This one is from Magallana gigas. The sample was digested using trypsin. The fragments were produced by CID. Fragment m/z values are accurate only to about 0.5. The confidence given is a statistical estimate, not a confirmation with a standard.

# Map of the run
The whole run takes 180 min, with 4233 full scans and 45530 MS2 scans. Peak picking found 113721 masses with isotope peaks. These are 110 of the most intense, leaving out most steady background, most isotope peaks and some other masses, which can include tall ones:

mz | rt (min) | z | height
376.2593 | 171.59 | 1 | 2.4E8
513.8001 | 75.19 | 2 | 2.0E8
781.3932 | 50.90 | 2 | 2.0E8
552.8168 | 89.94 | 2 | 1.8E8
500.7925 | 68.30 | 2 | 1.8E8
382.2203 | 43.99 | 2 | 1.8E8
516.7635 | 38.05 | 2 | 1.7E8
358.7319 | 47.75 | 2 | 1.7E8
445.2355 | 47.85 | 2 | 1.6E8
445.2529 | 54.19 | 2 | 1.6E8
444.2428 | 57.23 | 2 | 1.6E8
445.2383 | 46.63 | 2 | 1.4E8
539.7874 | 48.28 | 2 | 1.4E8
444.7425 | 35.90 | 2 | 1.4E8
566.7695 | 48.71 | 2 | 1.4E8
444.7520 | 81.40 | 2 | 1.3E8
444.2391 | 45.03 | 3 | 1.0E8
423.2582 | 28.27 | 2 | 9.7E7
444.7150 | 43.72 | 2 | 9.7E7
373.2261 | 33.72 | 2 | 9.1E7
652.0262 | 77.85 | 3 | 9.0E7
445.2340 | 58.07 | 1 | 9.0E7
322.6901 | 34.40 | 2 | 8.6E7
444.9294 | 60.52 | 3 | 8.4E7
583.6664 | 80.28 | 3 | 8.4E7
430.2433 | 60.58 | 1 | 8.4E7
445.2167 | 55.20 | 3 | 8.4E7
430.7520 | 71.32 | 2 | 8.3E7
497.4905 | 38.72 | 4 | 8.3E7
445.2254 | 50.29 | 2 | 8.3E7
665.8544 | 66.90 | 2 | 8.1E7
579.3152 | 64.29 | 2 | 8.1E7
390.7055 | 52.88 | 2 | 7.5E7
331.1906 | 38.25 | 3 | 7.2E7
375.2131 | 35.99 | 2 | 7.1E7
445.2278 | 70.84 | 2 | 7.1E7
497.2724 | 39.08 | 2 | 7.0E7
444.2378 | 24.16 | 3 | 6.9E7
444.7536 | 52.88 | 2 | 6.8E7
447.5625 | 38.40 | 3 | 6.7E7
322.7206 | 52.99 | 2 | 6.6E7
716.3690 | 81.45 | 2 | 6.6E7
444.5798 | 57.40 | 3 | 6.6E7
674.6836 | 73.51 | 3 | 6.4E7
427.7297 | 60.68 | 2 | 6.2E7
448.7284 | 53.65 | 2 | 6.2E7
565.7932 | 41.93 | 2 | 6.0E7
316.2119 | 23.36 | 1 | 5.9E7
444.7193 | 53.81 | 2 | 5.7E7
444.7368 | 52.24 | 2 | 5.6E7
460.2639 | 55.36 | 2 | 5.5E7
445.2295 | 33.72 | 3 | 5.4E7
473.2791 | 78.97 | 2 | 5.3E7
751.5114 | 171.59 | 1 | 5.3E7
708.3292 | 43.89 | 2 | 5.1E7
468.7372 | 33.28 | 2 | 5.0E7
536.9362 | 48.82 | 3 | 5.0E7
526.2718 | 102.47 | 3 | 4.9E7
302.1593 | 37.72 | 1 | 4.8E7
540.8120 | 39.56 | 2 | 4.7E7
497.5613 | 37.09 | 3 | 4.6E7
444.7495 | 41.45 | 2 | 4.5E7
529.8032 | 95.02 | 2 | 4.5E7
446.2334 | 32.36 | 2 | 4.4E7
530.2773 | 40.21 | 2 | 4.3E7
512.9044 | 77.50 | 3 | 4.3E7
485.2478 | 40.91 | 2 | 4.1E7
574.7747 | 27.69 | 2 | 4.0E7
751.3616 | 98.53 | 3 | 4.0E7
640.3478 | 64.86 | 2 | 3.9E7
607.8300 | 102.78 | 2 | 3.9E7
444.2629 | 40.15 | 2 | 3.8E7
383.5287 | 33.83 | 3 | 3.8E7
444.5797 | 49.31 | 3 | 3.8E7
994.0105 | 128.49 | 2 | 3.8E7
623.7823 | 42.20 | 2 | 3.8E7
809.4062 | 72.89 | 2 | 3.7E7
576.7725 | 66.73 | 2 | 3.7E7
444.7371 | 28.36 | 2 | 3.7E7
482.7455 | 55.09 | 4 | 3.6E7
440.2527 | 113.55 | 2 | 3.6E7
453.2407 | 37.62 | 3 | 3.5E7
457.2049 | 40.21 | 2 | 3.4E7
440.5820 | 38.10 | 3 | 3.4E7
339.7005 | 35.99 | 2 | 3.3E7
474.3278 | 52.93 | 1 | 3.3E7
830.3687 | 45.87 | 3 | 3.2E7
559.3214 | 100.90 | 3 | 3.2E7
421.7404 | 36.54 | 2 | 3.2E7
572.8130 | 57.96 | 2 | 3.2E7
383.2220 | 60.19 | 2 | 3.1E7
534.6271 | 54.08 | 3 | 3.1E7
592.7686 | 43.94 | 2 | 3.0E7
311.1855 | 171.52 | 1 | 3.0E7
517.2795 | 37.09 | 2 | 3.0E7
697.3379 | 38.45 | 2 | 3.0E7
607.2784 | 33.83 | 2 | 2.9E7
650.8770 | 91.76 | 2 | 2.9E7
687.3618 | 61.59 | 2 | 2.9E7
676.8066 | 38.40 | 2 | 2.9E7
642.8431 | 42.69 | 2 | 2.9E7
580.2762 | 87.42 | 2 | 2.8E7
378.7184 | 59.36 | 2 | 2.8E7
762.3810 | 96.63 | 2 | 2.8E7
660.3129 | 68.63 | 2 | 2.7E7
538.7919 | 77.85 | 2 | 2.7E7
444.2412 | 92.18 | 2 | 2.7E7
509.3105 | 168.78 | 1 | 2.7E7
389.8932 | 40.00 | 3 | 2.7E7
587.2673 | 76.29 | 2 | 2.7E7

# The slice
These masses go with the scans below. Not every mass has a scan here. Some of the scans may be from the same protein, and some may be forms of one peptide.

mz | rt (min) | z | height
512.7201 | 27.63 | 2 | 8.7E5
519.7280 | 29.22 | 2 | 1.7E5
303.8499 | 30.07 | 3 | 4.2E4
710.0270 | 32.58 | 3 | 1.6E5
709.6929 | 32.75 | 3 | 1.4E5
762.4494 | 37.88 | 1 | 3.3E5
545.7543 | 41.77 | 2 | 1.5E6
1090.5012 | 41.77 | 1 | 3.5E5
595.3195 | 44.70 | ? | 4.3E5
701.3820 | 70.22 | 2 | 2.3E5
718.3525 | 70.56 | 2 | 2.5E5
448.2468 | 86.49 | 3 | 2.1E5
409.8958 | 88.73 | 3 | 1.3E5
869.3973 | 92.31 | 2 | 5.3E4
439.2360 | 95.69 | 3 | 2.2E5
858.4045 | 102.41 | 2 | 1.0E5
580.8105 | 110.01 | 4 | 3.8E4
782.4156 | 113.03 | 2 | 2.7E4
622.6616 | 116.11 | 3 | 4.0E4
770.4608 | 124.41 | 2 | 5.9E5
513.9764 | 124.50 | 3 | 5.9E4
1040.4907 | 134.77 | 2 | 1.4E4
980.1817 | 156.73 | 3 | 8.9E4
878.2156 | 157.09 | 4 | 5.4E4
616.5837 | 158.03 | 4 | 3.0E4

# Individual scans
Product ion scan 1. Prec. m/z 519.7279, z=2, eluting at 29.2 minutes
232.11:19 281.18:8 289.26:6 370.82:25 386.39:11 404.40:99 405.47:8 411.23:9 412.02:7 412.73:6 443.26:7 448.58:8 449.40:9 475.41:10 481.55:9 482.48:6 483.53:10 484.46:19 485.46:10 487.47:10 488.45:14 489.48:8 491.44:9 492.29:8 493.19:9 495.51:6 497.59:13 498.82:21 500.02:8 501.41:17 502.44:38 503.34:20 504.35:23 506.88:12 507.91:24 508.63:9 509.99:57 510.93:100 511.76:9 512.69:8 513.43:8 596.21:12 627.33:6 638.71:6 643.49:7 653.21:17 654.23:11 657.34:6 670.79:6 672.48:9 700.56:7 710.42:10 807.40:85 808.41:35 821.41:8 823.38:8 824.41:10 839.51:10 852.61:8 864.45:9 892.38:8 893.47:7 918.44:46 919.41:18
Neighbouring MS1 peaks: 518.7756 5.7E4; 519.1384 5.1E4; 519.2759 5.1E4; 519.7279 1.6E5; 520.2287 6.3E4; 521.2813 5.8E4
Call: C[Propionamide]GPGGFC[Carbamidomethyl]AAK (90%)
Assignments: 510.93: p-H2O++, 404.40: y8++, 807.40: y8, 808.41: y8 isotope, 232.11: b2, 653.21: y6, 596.21: y5, 386.39: b4, 710.42: y7, 449.40: y4, 864.45: y9, 821.41: b8, 892.38: b9, 443.26: b5, 289.26: y3

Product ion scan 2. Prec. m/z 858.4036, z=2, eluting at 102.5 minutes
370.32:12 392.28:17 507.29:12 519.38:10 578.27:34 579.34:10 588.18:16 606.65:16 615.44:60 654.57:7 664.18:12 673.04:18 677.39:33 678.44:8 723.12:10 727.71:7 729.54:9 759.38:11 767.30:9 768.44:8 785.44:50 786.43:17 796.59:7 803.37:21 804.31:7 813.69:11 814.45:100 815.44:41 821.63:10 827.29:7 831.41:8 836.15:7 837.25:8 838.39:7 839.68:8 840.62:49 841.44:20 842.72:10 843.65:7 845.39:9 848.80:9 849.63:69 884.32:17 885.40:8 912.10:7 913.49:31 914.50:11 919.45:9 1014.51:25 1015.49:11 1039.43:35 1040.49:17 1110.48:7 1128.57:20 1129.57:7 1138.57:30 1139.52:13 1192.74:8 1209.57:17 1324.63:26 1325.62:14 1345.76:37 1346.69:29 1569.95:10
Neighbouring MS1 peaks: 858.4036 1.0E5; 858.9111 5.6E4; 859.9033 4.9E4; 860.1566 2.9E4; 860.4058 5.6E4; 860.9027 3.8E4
Call: [Gln->pyro-Glu]-QFLDTNTVHVADNMK (99%)
Assignments: 814.45: y7, 849.63: p-H2O++, 615.44: y11++, 785.44: b14++ or b7-H2O, 815.44: y7 isotope, 1039.43: b9, 578.27: y5, 677.39: y6, 913.49: y8, 1138.57: b10, 1324.63: b12, 1014.51: y9, 803.37: b7, 1128.57: y10, 673.04: y12++, 1040.49: b9 isotope, 1209.57: b11, 392.28: y3, 588.18: b5, 1325.62: b12 isotope, 1139.52: b10 isotope, 507.29: y4, 1015.49: y9 isotope, 914.50: y8 isotope, 579.34: y5 isotope, 729.54: y13++, 678.44: y6 isotope, 1192.74: b11-NH3, 804.31: b7 isotope, 1129.57: y10 isotope

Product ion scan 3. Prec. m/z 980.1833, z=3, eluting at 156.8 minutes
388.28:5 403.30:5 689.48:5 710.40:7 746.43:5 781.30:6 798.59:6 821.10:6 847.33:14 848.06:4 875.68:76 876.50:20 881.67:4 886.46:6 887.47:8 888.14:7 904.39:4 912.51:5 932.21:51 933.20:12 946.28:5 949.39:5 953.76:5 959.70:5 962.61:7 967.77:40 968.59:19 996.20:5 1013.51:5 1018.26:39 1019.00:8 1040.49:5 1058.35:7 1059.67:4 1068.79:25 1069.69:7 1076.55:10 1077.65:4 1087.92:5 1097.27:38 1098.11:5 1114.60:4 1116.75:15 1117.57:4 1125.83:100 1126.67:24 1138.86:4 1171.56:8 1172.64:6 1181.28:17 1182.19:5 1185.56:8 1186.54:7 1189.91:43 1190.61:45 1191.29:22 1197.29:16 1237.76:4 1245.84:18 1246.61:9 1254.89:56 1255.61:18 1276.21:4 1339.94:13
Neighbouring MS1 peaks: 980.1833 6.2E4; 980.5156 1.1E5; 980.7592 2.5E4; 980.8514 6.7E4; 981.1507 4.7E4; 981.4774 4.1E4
Call: LFGLEEGGTTALGPALLIATTMAGQHPGSK (99%)
Assignments: 1125.83: y24++, 875.68: y18++, 1254.89: y26++, 932.21: y19++, 1190.61: y25++, 967.77: y20++, 1018.26: y21++, 1097.27: y23++, 1068.79: y22++, 1245.84: y26-H2O++, 1181.28: y25-H2O++, 1116.75: y24-H2O++, 847.33: y17++, 1339.94: y28++, 1076.55: b11, 1171.56: b12-H2O, 1185.56: y12, 710.40: y7, 1186.54: y12 isotope, 798.59: y16++, 821.10: b17++, 886.46: b9-H2O, 1172.64: b12-H2O isotope, 781.30: y8, 689.48: b6, 388.28: y4, 746.43: b7, 1013.51: y10, 912.51: y9, 1077.65: b11 isotope, 1276.21: b26++, 904.39: b9, 1114.60: y11

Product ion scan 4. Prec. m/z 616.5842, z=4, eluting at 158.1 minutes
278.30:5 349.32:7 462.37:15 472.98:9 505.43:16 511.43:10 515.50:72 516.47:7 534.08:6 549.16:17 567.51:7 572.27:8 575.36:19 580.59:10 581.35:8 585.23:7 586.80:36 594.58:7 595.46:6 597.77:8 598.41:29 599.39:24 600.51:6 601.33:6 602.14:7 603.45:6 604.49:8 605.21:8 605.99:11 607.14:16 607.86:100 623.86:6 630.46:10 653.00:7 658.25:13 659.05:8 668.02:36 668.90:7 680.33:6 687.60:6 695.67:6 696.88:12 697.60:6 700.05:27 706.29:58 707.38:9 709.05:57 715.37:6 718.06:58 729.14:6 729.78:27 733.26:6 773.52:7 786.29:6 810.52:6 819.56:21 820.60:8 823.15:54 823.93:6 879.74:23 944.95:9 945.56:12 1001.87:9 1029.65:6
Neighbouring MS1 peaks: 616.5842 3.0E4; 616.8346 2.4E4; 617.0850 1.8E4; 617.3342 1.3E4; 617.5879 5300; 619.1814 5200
Call: GSLEHHFDIPLSTPLLMLIAMK (99%)
Assignments: 515.50: y9++, 718.06: b13++, 706.29: y6, 709.05: b13-H2O++, 823.15: b15++, 586.80: b16+++, 729.78: b20+++, 879.74: b16++, 819.56: y7, 575.36: y5, 549.16: b15+++, 462.37: y4, 630.46: b17+++, 511.43: b14+++, 707.38: y6 isotope, 944.95: b17++, 1001.87: b18++, 820.60: y7 isotope, 349.32: y3, 1029.65: y9, 623.86: b11++, 278.30: y2

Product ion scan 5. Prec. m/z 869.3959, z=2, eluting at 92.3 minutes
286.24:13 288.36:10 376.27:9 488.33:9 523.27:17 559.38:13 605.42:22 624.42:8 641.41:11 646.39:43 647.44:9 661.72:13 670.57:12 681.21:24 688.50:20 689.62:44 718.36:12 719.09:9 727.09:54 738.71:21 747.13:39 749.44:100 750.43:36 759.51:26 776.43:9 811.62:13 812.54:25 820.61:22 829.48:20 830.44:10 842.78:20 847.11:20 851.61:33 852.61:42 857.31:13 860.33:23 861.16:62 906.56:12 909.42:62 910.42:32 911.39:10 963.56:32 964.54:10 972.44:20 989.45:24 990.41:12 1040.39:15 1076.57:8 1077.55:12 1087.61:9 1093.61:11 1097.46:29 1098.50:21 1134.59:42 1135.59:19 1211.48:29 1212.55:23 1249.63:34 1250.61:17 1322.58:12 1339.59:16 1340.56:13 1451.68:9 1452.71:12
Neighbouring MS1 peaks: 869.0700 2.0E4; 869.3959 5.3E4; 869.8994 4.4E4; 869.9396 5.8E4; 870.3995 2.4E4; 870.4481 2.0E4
Call: VWIQNGMC[Carbamidomethyl]PEFNSR (99%)
Assignments: 749.44: y6, 909.42: y7, 727.09: y12++, 750.43: y6 isotope, 910.42: y7 isotope, 1097.46: y9, 1211.48: y10, 989.45: b8, 860.33: p-H2O++, 1212.55: y10 isotope, 1098.50: y9 isotope, 972.44: b8-NH3, 829.48: b7, 523.27: y4, 1339.59: y11, 1040.39: y8, 1340.56: y11 isotope, 286.24: b2, 1322.58: y11-NH3, 1452.71: y12, 990.41: b8 isotope, 641.41: b5, 830.44: b7 isotope, 376.27: y3, 624.42: b5-NH3

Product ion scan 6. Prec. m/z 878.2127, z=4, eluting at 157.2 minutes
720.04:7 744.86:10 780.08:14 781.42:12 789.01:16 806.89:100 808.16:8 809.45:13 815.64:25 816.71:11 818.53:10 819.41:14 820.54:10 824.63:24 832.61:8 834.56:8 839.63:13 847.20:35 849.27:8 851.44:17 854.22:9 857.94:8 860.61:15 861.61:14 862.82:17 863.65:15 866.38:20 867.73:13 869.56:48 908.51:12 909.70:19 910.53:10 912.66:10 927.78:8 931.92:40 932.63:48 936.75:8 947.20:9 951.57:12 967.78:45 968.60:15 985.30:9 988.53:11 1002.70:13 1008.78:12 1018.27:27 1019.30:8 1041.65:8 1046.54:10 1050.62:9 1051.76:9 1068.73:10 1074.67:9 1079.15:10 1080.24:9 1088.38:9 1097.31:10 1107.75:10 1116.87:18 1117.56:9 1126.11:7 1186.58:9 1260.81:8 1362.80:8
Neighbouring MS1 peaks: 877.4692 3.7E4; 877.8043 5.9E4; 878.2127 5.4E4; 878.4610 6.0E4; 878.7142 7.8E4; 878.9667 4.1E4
Relative to scan 3, this peptide measures about 571.29 Da heavier. The peaks in common include scan 3's y8, y17++, y19++, y20++, y21++, y22++ and y23++.
Call: GTLGDKLFGLEEGGTTALGPALLIATTMAGQHPGSK (90%)
Assignments: 967.78: y20++, 931.92: y19++, 847.20: y17++, 1018.27: y21++, 824.63: b17++, 909.70: b19++, 789.01: b16++, 1002.70: b10, 781.42: y8, 1068.73: y22++, 1097.31: y23++

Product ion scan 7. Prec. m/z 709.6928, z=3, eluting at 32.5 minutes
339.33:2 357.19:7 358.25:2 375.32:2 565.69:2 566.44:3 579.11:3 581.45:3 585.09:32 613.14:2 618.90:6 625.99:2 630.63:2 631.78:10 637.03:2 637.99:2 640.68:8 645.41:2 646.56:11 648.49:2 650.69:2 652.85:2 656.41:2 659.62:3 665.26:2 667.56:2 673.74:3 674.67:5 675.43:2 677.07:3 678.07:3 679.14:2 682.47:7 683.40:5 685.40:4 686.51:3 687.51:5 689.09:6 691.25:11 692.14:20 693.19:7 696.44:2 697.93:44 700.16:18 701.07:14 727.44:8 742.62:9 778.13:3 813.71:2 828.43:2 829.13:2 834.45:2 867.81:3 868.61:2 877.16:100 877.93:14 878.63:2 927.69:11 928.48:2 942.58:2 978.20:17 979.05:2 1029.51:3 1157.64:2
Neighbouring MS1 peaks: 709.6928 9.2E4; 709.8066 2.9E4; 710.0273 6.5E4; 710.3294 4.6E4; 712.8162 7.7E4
Call: TATTPTATPTATPTSSPDRPR (98%)
Assignments: 877.16: y17++, 585.09: y17+++, 692.14: y13++ or b15-H2O++, 978.20: y19++, 927.69: y18++, 646.56: y19-H2O+++, 742.62: y14++, 727.44: y6, 357.19: b4-H2O, 778.13: y15++, 828.43: y16++, 358.25: b4-H2O isotope

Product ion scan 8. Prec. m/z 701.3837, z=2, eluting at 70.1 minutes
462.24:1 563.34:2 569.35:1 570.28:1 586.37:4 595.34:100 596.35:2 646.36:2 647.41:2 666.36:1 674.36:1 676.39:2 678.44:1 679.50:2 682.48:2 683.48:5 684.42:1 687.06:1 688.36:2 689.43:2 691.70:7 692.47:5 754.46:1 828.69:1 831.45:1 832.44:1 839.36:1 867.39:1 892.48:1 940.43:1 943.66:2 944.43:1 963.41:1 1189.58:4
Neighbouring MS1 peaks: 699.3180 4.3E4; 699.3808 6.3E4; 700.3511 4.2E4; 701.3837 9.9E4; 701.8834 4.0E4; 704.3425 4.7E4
Call: LVPEASEITTSVR (99%)
Assignments: 595.34: y11++, 586.37: y11-H2O++, 1189.58: y11, 676.39: y6

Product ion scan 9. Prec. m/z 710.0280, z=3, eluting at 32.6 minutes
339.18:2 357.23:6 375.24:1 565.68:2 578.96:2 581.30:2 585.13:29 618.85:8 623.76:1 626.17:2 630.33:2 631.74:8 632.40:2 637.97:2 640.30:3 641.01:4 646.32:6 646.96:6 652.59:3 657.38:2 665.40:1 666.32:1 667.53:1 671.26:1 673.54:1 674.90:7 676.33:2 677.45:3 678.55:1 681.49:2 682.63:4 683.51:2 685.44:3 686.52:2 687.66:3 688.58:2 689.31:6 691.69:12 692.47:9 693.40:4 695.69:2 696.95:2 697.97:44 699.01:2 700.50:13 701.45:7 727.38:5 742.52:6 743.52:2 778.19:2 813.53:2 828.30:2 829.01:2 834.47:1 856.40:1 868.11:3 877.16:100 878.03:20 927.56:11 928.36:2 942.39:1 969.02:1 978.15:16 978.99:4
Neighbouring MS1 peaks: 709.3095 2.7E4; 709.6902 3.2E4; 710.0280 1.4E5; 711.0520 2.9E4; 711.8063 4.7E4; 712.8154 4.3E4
Call: TATTPTATPTATPTSSPDRPR picked at isotope +1 (99%)
Assignments: 877.16: y17++, 585.13: y17+++, 978.15: y19++, 691.69: y13++ or b15-H2O++, 927.56: y18++, 742.52: y14++, 357.23: b4-H2O, 640.30: y5

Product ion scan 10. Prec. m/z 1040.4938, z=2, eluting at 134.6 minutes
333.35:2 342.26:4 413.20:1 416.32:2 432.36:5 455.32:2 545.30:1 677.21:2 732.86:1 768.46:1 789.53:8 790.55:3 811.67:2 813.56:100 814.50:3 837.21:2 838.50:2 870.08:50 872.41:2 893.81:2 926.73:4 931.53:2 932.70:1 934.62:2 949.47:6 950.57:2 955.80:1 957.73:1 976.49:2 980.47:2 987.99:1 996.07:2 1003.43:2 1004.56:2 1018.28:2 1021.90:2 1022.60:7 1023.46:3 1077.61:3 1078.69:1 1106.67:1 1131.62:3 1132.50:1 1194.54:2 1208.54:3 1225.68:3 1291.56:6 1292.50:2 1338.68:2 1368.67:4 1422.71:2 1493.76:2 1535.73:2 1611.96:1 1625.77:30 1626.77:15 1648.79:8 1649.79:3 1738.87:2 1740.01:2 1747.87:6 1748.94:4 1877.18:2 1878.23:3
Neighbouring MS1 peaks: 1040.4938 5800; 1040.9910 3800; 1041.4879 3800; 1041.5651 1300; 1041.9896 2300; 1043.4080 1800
Call: DIILPC[Carbamidomethyl]C[Carbamidomethyl]MQC[Carbamidomethyl]PFIVEGK (99%)
Assignments: 813.56: y13++, 870.08: y14++, 1625.77: y13, 1626.77: y13 isotope, 1648.79: b13, 789.53: y7, 1747.87: b14, 1291.56: b10, 949.47: y8, 432.36: y4, 926.73: y15++, 342.26: b3, 1368.67: y11, 1748.94: b14 isotope, 1077.61: y9, 1208.54: y10, 1131.62: b9, 1649.79: b13 isotope, 790.55: y7 isotope, 950.57: y8 isotope, 1738.87: y14, 455.32: b4, 1292.50: b10 isotope, 1535.73: b12, 1740.01: y14 isotope, 1078.69: y9 isotope, 1132.50: b9 isotope

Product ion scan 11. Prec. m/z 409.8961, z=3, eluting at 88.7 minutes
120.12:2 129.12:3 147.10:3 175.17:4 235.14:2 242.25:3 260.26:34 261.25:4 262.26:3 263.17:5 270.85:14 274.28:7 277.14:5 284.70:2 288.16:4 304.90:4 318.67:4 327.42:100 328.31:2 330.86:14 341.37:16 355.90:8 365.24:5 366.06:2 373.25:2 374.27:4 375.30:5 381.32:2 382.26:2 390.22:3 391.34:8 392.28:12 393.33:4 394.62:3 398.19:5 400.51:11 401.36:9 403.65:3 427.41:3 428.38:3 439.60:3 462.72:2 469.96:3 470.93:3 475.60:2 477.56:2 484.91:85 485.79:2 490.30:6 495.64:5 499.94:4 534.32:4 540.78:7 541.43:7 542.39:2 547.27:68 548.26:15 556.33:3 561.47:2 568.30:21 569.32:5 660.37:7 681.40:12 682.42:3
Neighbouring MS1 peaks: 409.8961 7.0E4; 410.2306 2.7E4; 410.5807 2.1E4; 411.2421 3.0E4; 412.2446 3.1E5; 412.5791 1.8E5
Call: FLHGLIGDDIK (99%)
Assignments: 484.91: b9++, 547.27: y5, 260.26: y2, 568.30: b5, 341.37: b6++, 548.26: y5 isotope, 330.86: y6++, 681.40: b6, 660.37: y6, 490.30: y4, 569.32: b5 isotope, 398.19: b3, 375.30: y3, 682.42: b6 isotope, 129.12: y1-H2O, 147.10: y1, 284.70: b5++

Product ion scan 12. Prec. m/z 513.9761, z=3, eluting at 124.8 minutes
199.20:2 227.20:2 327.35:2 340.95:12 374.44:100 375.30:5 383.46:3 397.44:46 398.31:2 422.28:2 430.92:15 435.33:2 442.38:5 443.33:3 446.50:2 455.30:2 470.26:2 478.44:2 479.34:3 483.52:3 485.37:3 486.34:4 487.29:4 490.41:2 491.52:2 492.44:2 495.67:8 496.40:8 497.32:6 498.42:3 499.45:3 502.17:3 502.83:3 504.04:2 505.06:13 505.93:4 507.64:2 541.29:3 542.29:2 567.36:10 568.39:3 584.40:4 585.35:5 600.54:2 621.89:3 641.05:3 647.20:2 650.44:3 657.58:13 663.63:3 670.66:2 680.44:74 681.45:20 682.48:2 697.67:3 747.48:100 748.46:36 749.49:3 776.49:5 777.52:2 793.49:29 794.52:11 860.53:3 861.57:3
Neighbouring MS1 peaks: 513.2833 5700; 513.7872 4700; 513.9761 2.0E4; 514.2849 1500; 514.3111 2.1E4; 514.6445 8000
Call: ILNPELLPYNIIK (99%)
Assignments: 374.44: y6++, 747.48: y6, 680.44: b6, 397.44: b7++, 748.46: y6 isotope, 793.49: b7, 681.45: b6 isotope, 430.92: y7++, 657.58: y11++, 340.95: b6++, 794.52: b7 isotope, 567.36: b5, 776.49: b7-NH3, 584.40: b10++, 641.05: b11++, 860.53: y7, 568.39: b5 isotope, 650.44: y5, 777.52: b7-NH3 isotope

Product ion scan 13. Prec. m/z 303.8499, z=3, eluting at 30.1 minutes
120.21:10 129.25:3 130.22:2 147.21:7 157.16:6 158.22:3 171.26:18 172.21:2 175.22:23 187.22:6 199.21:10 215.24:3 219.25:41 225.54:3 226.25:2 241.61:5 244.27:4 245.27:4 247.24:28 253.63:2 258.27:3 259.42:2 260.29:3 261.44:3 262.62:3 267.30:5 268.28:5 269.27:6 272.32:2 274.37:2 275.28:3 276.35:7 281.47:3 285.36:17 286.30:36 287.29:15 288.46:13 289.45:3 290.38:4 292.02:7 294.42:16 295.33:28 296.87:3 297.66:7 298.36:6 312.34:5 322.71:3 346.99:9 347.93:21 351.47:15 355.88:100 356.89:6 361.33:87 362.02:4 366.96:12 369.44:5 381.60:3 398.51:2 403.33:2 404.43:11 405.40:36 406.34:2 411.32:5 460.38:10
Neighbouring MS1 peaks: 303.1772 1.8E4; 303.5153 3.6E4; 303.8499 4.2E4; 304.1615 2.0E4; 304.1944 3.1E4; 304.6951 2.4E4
Call: no reliable match

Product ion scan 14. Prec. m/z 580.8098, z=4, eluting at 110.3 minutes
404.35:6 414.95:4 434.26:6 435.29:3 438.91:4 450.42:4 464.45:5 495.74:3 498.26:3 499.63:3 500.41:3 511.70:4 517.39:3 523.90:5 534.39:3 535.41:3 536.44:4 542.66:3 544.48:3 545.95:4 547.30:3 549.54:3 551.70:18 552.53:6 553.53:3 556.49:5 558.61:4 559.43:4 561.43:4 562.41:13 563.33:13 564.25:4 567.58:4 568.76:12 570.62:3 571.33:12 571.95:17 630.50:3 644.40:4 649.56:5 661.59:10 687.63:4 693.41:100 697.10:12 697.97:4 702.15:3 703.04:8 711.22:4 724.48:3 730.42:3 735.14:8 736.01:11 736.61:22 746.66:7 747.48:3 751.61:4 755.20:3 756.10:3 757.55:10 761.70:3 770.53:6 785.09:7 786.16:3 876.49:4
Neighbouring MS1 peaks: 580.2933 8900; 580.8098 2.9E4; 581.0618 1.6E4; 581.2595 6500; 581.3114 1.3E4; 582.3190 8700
Call: LEGRFPQVAGIEFGFDPSKPK picked at isotope +1 (25%)
Assignments: 693.41: y19+++, 697.10: y13++, 661.59: y12++

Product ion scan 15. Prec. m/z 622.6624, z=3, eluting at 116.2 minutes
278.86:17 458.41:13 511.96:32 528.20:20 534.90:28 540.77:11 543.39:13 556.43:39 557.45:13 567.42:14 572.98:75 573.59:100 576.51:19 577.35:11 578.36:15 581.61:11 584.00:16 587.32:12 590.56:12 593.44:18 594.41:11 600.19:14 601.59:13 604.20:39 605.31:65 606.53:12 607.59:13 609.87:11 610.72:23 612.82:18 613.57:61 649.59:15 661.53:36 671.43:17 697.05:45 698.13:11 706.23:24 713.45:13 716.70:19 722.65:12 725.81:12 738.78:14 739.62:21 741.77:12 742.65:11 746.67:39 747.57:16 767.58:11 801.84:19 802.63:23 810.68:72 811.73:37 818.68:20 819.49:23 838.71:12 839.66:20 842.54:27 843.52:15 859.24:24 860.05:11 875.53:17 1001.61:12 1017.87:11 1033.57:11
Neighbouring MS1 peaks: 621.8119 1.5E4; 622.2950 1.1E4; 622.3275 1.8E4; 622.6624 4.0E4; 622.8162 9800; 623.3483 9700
Call: FPQVAGIEFGFDPSKPK picked at isotope +2 (99%)
Assignments: 810.68: y15++, 697.05: y13++, 746.67: y14++, 556.43: y5, 661.53: y12++, 511.96: y9++, 842.54: b8, 859.24: y16++, 818.68: y7, 576.51: y10++, 278.86: y5++, 671.43: y6, 875.53: y8, 843.52: b8 isotope, 543.39: b5, 557.45: y5 isotope, 713.45: b7

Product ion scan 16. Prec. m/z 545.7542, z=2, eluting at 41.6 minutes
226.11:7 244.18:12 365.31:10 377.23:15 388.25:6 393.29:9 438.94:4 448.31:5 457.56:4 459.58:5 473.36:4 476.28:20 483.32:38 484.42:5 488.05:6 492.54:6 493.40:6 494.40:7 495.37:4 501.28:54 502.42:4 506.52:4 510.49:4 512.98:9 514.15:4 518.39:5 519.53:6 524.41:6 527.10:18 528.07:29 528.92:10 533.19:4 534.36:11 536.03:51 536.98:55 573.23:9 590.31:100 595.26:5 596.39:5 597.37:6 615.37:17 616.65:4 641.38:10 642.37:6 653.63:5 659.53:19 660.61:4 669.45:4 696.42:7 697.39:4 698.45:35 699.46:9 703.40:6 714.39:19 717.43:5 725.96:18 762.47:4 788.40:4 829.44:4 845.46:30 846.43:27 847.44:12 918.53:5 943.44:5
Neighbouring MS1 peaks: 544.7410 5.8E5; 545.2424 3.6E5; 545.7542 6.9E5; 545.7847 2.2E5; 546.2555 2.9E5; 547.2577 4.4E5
Call: GTQTINVDNE (99%)
Assignments: 590.31: y5, 536.98: p-H2O++, 501.28: b5, 483.32: b5-H2O, 476.28: y4, 714.39: b7, 615.37: b6, 377.23: y3, 244.18: y2-H2O, 573.23: y5-NH3, 696.42: b7-H2O, 597.37: b6-H2O, 703.40: y6, 388.25: b4, 943.44: b9, 829.44: b8, 473.36: a5, 502.42: b5 isotope

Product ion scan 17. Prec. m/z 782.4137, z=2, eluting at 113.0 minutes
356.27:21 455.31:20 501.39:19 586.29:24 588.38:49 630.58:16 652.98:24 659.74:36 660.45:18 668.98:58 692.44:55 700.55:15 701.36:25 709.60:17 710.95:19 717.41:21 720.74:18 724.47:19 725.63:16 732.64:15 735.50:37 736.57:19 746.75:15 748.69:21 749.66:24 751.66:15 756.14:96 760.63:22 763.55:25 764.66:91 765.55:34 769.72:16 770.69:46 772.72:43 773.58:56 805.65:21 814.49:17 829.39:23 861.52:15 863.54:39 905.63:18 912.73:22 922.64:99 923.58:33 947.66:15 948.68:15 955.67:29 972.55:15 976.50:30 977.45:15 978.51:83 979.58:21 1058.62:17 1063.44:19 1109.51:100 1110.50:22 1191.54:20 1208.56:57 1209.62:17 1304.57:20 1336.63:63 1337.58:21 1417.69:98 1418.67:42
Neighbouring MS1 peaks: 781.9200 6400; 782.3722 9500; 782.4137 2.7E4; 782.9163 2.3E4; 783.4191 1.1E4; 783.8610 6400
Call: VQQVMDQFSQLIK (99%)
Assignments: 1109.51: y9, 1417.69: b12, 978.51: y8, 1336.63: y11, 668.98: y11++, 1208.56: y10, 773.58: p-H2O++, 588.38: y5, 1418.67: b12 isotope, 863.54: y7, 735.50: y6, 976.50: b8, 701.36: b6, 586.29: b5, 829.39: b7, 1110.50: y9 isotope, 1337.58: y11 isotope, 717.41: y6-H2O, 356.27: b3 or y3-NH3, 979.58: y8 isotope, 1304.57: b11, 455.31: b4, 1191.54: b10, 501.39: y4, 1063.44: b9, 736.57: y6 isotope, 1209.62: y10 isotope, 977.45: b8 isotope

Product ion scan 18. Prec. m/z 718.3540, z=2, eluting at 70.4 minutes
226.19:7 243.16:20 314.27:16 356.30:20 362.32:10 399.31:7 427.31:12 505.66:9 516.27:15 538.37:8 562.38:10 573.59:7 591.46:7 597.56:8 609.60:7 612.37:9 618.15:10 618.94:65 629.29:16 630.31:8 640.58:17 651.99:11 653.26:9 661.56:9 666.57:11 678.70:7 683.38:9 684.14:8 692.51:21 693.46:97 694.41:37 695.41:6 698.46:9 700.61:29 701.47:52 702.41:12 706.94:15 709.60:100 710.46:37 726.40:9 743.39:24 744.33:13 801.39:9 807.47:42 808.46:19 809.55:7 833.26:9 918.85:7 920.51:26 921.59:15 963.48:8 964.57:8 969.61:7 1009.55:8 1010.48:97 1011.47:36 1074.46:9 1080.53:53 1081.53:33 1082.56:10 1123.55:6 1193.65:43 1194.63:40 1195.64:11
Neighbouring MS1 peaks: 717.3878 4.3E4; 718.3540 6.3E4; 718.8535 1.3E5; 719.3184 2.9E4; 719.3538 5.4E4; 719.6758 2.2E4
Call: NQLC[Carbamidomethyl]LNPSFNTK (99%)
Assignments: 709.60: p-H2O++, 693.46: y6, 1080.53: y9, 1193.65: y10, 807.47: y7, 1194.63: y10 isotope, 694.41: y6 isotope, 1081.53: y9 isotope, 920.51: y8, 743.39: b6, 356.30: b3, 243.16: b2, 808.46: y7 isotope, 629.29: b5, 921.59: y8 isotope, 516.27: b4, 744.33: b6 isotope, 362.32: y3, 726.40: b6-NH3, 1074.46: b9, 661.56: y11++, 612.37: b5-NH3, 597.56: y10++, 630.31: b5 isotope, 226.19: b2-NH3

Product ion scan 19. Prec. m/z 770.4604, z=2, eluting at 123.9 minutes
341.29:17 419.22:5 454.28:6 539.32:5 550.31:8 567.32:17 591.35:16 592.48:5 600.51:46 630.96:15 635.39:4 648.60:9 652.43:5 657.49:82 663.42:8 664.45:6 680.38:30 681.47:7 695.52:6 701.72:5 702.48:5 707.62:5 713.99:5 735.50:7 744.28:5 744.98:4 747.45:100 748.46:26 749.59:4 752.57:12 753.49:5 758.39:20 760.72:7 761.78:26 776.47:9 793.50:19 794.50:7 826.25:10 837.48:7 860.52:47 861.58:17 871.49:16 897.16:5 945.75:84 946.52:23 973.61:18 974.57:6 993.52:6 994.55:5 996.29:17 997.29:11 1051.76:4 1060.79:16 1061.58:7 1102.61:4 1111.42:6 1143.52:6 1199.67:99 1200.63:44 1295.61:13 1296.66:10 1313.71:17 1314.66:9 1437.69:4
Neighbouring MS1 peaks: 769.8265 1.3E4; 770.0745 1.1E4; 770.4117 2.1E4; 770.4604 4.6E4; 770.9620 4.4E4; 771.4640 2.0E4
The same neutral mass as scan 12, at another charge. The peaks in common include scan 12's b5, b6, b7, y6, y7 and y11++.
Call: ILNPELLPYNIIK (99%)
Assignments: 747.45: y6, 1199.67: y10, 657.49: y11++, 860.52: y7, 600.51: y10++, 1200.63: y10 isotope, 680.38: b6, 748.46: y6 isotope, 761.78: p-H2O++, 793.50: b7, 973.61: y8, 861.58: y7 isotope, 341.29: b3, 1313.71: y11, 567.32: b5, 591.35: y10-H2O++, 776.47: b7-NH3, 648.60: y11-H2O++, 1314.66: y11 isotope, 550.31: b5-NH3, 663.42: b6-NH3, 681.47: b6 isotope, 794.50: b7 isotope, 974.57: y8 isotope, 539.32: a5, 652.43: a6, 713.99: y12++, 1102.61: y9

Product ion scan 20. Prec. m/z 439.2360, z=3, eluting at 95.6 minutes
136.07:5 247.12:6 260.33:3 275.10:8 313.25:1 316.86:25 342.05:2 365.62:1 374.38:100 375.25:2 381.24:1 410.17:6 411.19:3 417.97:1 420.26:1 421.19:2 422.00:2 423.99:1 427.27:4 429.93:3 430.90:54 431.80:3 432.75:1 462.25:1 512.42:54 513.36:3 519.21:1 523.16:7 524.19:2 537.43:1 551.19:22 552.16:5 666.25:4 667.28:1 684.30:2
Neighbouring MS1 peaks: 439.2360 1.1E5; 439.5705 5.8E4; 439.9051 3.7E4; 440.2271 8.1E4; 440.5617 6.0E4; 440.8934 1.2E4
Call: EYYLDIPFKK (99%)
Assignments: 374.38: y6++, 430.90: y7++, 512.42: y8++, 316.86: y5++, 551.19: b4-H2O, 136.07: imm(Y), 552.16: b4-H2O isotope, 666.25: b5-H2O, 260.33: y4++, 667.28: b5-H2O isotope

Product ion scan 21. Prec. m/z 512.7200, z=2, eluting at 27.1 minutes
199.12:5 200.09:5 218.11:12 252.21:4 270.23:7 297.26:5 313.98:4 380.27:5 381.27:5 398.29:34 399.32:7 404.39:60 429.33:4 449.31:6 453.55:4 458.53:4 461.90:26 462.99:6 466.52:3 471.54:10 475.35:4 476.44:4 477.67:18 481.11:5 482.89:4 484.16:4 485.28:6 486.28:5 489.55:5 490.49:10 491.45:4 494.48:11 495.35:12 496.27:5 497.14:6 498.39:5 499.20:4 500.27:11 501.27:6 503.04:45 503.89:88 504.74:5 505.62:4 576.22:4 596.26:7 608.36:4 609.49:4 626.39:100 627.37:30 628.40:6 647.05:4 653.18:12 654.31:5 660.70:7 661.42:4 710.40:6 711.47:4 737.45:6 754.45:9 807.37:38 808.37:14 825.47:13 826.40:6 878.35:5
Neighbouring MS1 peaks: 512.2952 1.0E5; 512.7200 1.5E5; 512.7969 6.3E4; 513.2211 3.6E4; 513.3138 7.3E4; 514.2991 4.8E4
Compared with scan 1, the neutral mass is about 14.02 Da lighter. Recurring here: scan 1's y4, y5, y6, y7, y8 and y8++. Shifted by that mass: scan 1's b9 to 878.35.
Call: C[Carbamidomethyl]GPGGFC[Carbamidomethyl]AAK (99%)
Assignments: 503.89: p-H2O++, 404.39: y8++, 807.37: y8, 808.37: y8 isotope, 653.18: y6, 218.11: y2 or b2, 596.26: y5, 449.31: y4, 710.40: y7, 654.31: y6 isotope, 878.35: b9, 576.22: b6

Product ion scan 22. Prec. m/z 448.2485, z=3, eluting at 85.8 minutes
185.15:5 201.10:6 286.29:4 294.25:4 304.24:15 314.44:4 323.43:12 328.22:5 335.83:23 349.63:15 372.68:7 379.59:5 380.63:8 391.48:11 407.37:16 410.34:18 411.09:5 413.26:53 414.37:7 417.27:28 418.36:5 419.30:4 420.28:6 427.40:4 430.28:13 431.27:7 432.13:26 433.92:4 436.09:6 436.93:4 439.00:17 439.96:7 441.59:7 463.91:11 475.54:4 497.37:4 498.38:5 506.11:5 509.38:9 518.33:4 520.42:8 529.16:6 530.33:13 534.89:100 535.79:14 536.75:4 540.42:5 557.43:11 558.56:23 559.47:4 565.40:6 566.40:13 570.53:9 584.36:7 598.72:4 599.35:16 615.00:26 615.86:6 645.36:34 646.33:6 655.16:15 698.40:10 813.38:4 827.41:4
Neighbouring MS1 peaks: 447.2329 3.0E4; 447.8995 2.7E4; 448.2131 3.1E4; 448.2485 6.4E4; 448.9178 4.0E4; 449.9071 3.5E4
Call: VDREVVDLLER (99%)
Assignments: 413.26: y7-H2O++, 645.36: y5, 417.27: y3, 599.35: b5, 407.37: b7++, 304.24: y2, 349.63: b6++, 530.33: y4, 323.43: y5++, 463.91: b8++, 698.40: b6, 520.42: b9++, 646.33: y5 isotope, 418.36: y3 isotope, 813.38: b7

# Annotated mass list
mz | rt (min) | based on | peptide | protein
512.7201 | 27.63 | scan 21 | C[Carbamidomethyl]GPGGFC[Carbamidomethyl]AAK | Profilin (K1PRV7)
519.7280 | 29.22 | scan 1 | C[Propionamide]GPGGFC[Carbamidomethyl]AAK | Profilin (K1PRV7)
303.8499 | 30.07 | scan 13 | unknown | -
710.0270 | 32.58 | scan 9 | TATTPTATPTATPTSSPDRPR picked at isotope +1 | Tudor domain-containing protein (A0A8W8N9B0)
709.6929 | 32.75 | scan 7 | TATTPTATPTATPTSSPDRPR | Tudor domain-containing protein (A0A8W8N9B0)
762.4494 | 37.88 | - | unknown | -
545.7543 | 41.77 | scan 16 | GTQTINVDNE | Large ribosomal subunit protein eL31 (A0A8W8L8K5)
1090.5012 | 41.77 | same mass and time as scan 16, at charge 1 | GTQTINVDNE | Large ribosomal subunit protein eL31 (A0A8W8L8K5)
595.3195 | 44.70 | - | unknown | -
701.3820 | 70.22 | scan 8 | LVPEASEITTSVR | RUN and FYVE domain-containing protein 2 (A0A8W8IM92)
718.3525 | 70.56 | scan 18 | NQLC[Carbamidomethyl]LNPSFNTK | Glycogen debranching enzyme (A0A8W8NU04)
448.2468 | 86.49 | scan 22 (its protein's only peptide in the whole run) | VDREVVDLLER | Glutamyl-tRNA(Gln) amidotransferase subunit C, mitochondrial (A0A8W8K357) (rests on one peptide)
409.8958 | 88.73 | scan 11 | FLHGLIGDDIK | tRNA wybutosine-synthesizing protein 5 (A0A8W8J2H4)
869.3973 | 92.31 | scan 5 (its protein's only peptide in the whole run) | VWIQNGMC[Carbamidomethyl]PEFNSR | Uncharacterized protein (A0A8W8MQT2) (rests on one peptide)
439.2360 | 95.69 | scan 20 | EYYLDIPFKK | Docking protein 1 (K1Q7H3)
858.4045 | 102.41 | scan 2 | [Gln->pyro-Glu]-QFLDTNTVHVADNMK | Small ribosomal subunit protein mS40 (A0A8W8KU82)
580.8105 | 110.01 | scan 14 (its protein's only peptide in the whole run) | LEGRFPQVAGIEFGFDPSKPK picked at isotope +1 (only a guess) | Protein 5NUC (K1RDW4), if the peptide is right (rests on one peptide)
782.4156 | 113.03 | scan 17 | VQQVMDQFSQLIK | tRNA wybutosine-synthesizing protein 5 (A0A8W8J2H4)
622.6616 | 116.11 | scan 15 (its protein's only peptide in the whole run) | FPQVAGIEFGFDPSKPK picked at isotope +2 | Protein 5NUC (K1RDW4) (rests on one peptide)
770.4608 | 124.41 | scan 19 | ILNPELLPYNIIK | Small ribosomal subunit protein mS40 (A0A8W8KU82)
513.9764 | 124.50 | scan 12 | ILNPELLPYNIIK | Small ribosomal subunit protein mS40 (A0A8W8KU82)
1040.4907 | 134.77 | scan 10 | DIILPC[Carbamidomethyl]C[Carbamidomethyl]MQC[Carbamidomethyl]PFIVEGK | tRNA wybutosine-synthesizing protein 5 (A0A8W8J2H4)
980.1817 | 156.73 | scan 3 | LFGLEEGGTTALGPALLIATTMAGQHPGSK | VWFA domain-containing protein (A0A8W8J3A4)
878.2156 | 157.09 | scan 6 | GTLGDKLFGLEEGGTTALGPALLIATTMAGQHPGSK | VWFA domain-containing protein (A0A8W8J3A4)
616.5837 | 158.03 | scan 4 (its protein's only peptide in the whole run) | GSLEHHFDIPLSTPLLMLIAMK | Uncharacterized protein (K1PUZ1) (rests on one peptide)

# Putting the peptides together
- Scans 2, 12 and 19: 2 peptides of Small ribosomal subunit protein mS40 (A0A8W8KU82, Magallana gigas). These scans cover residues 137-151 and 208-220 of its 243 residues.
- Scans 3 and 6: 2 peptides of VWFA domain-containing protein (A0A8W8J3A4, Magallana gigas). These scans cover residues 364-399 of its 776 residues.
- Scans 10, 11 and 17: 3 peptides of tRNA wybutosine-synthesizing protein 5 (A0A8W8J2H4, Magallana gigas). These scans cover residues 141-157, 328-338 and 382-394 of its 410 residues.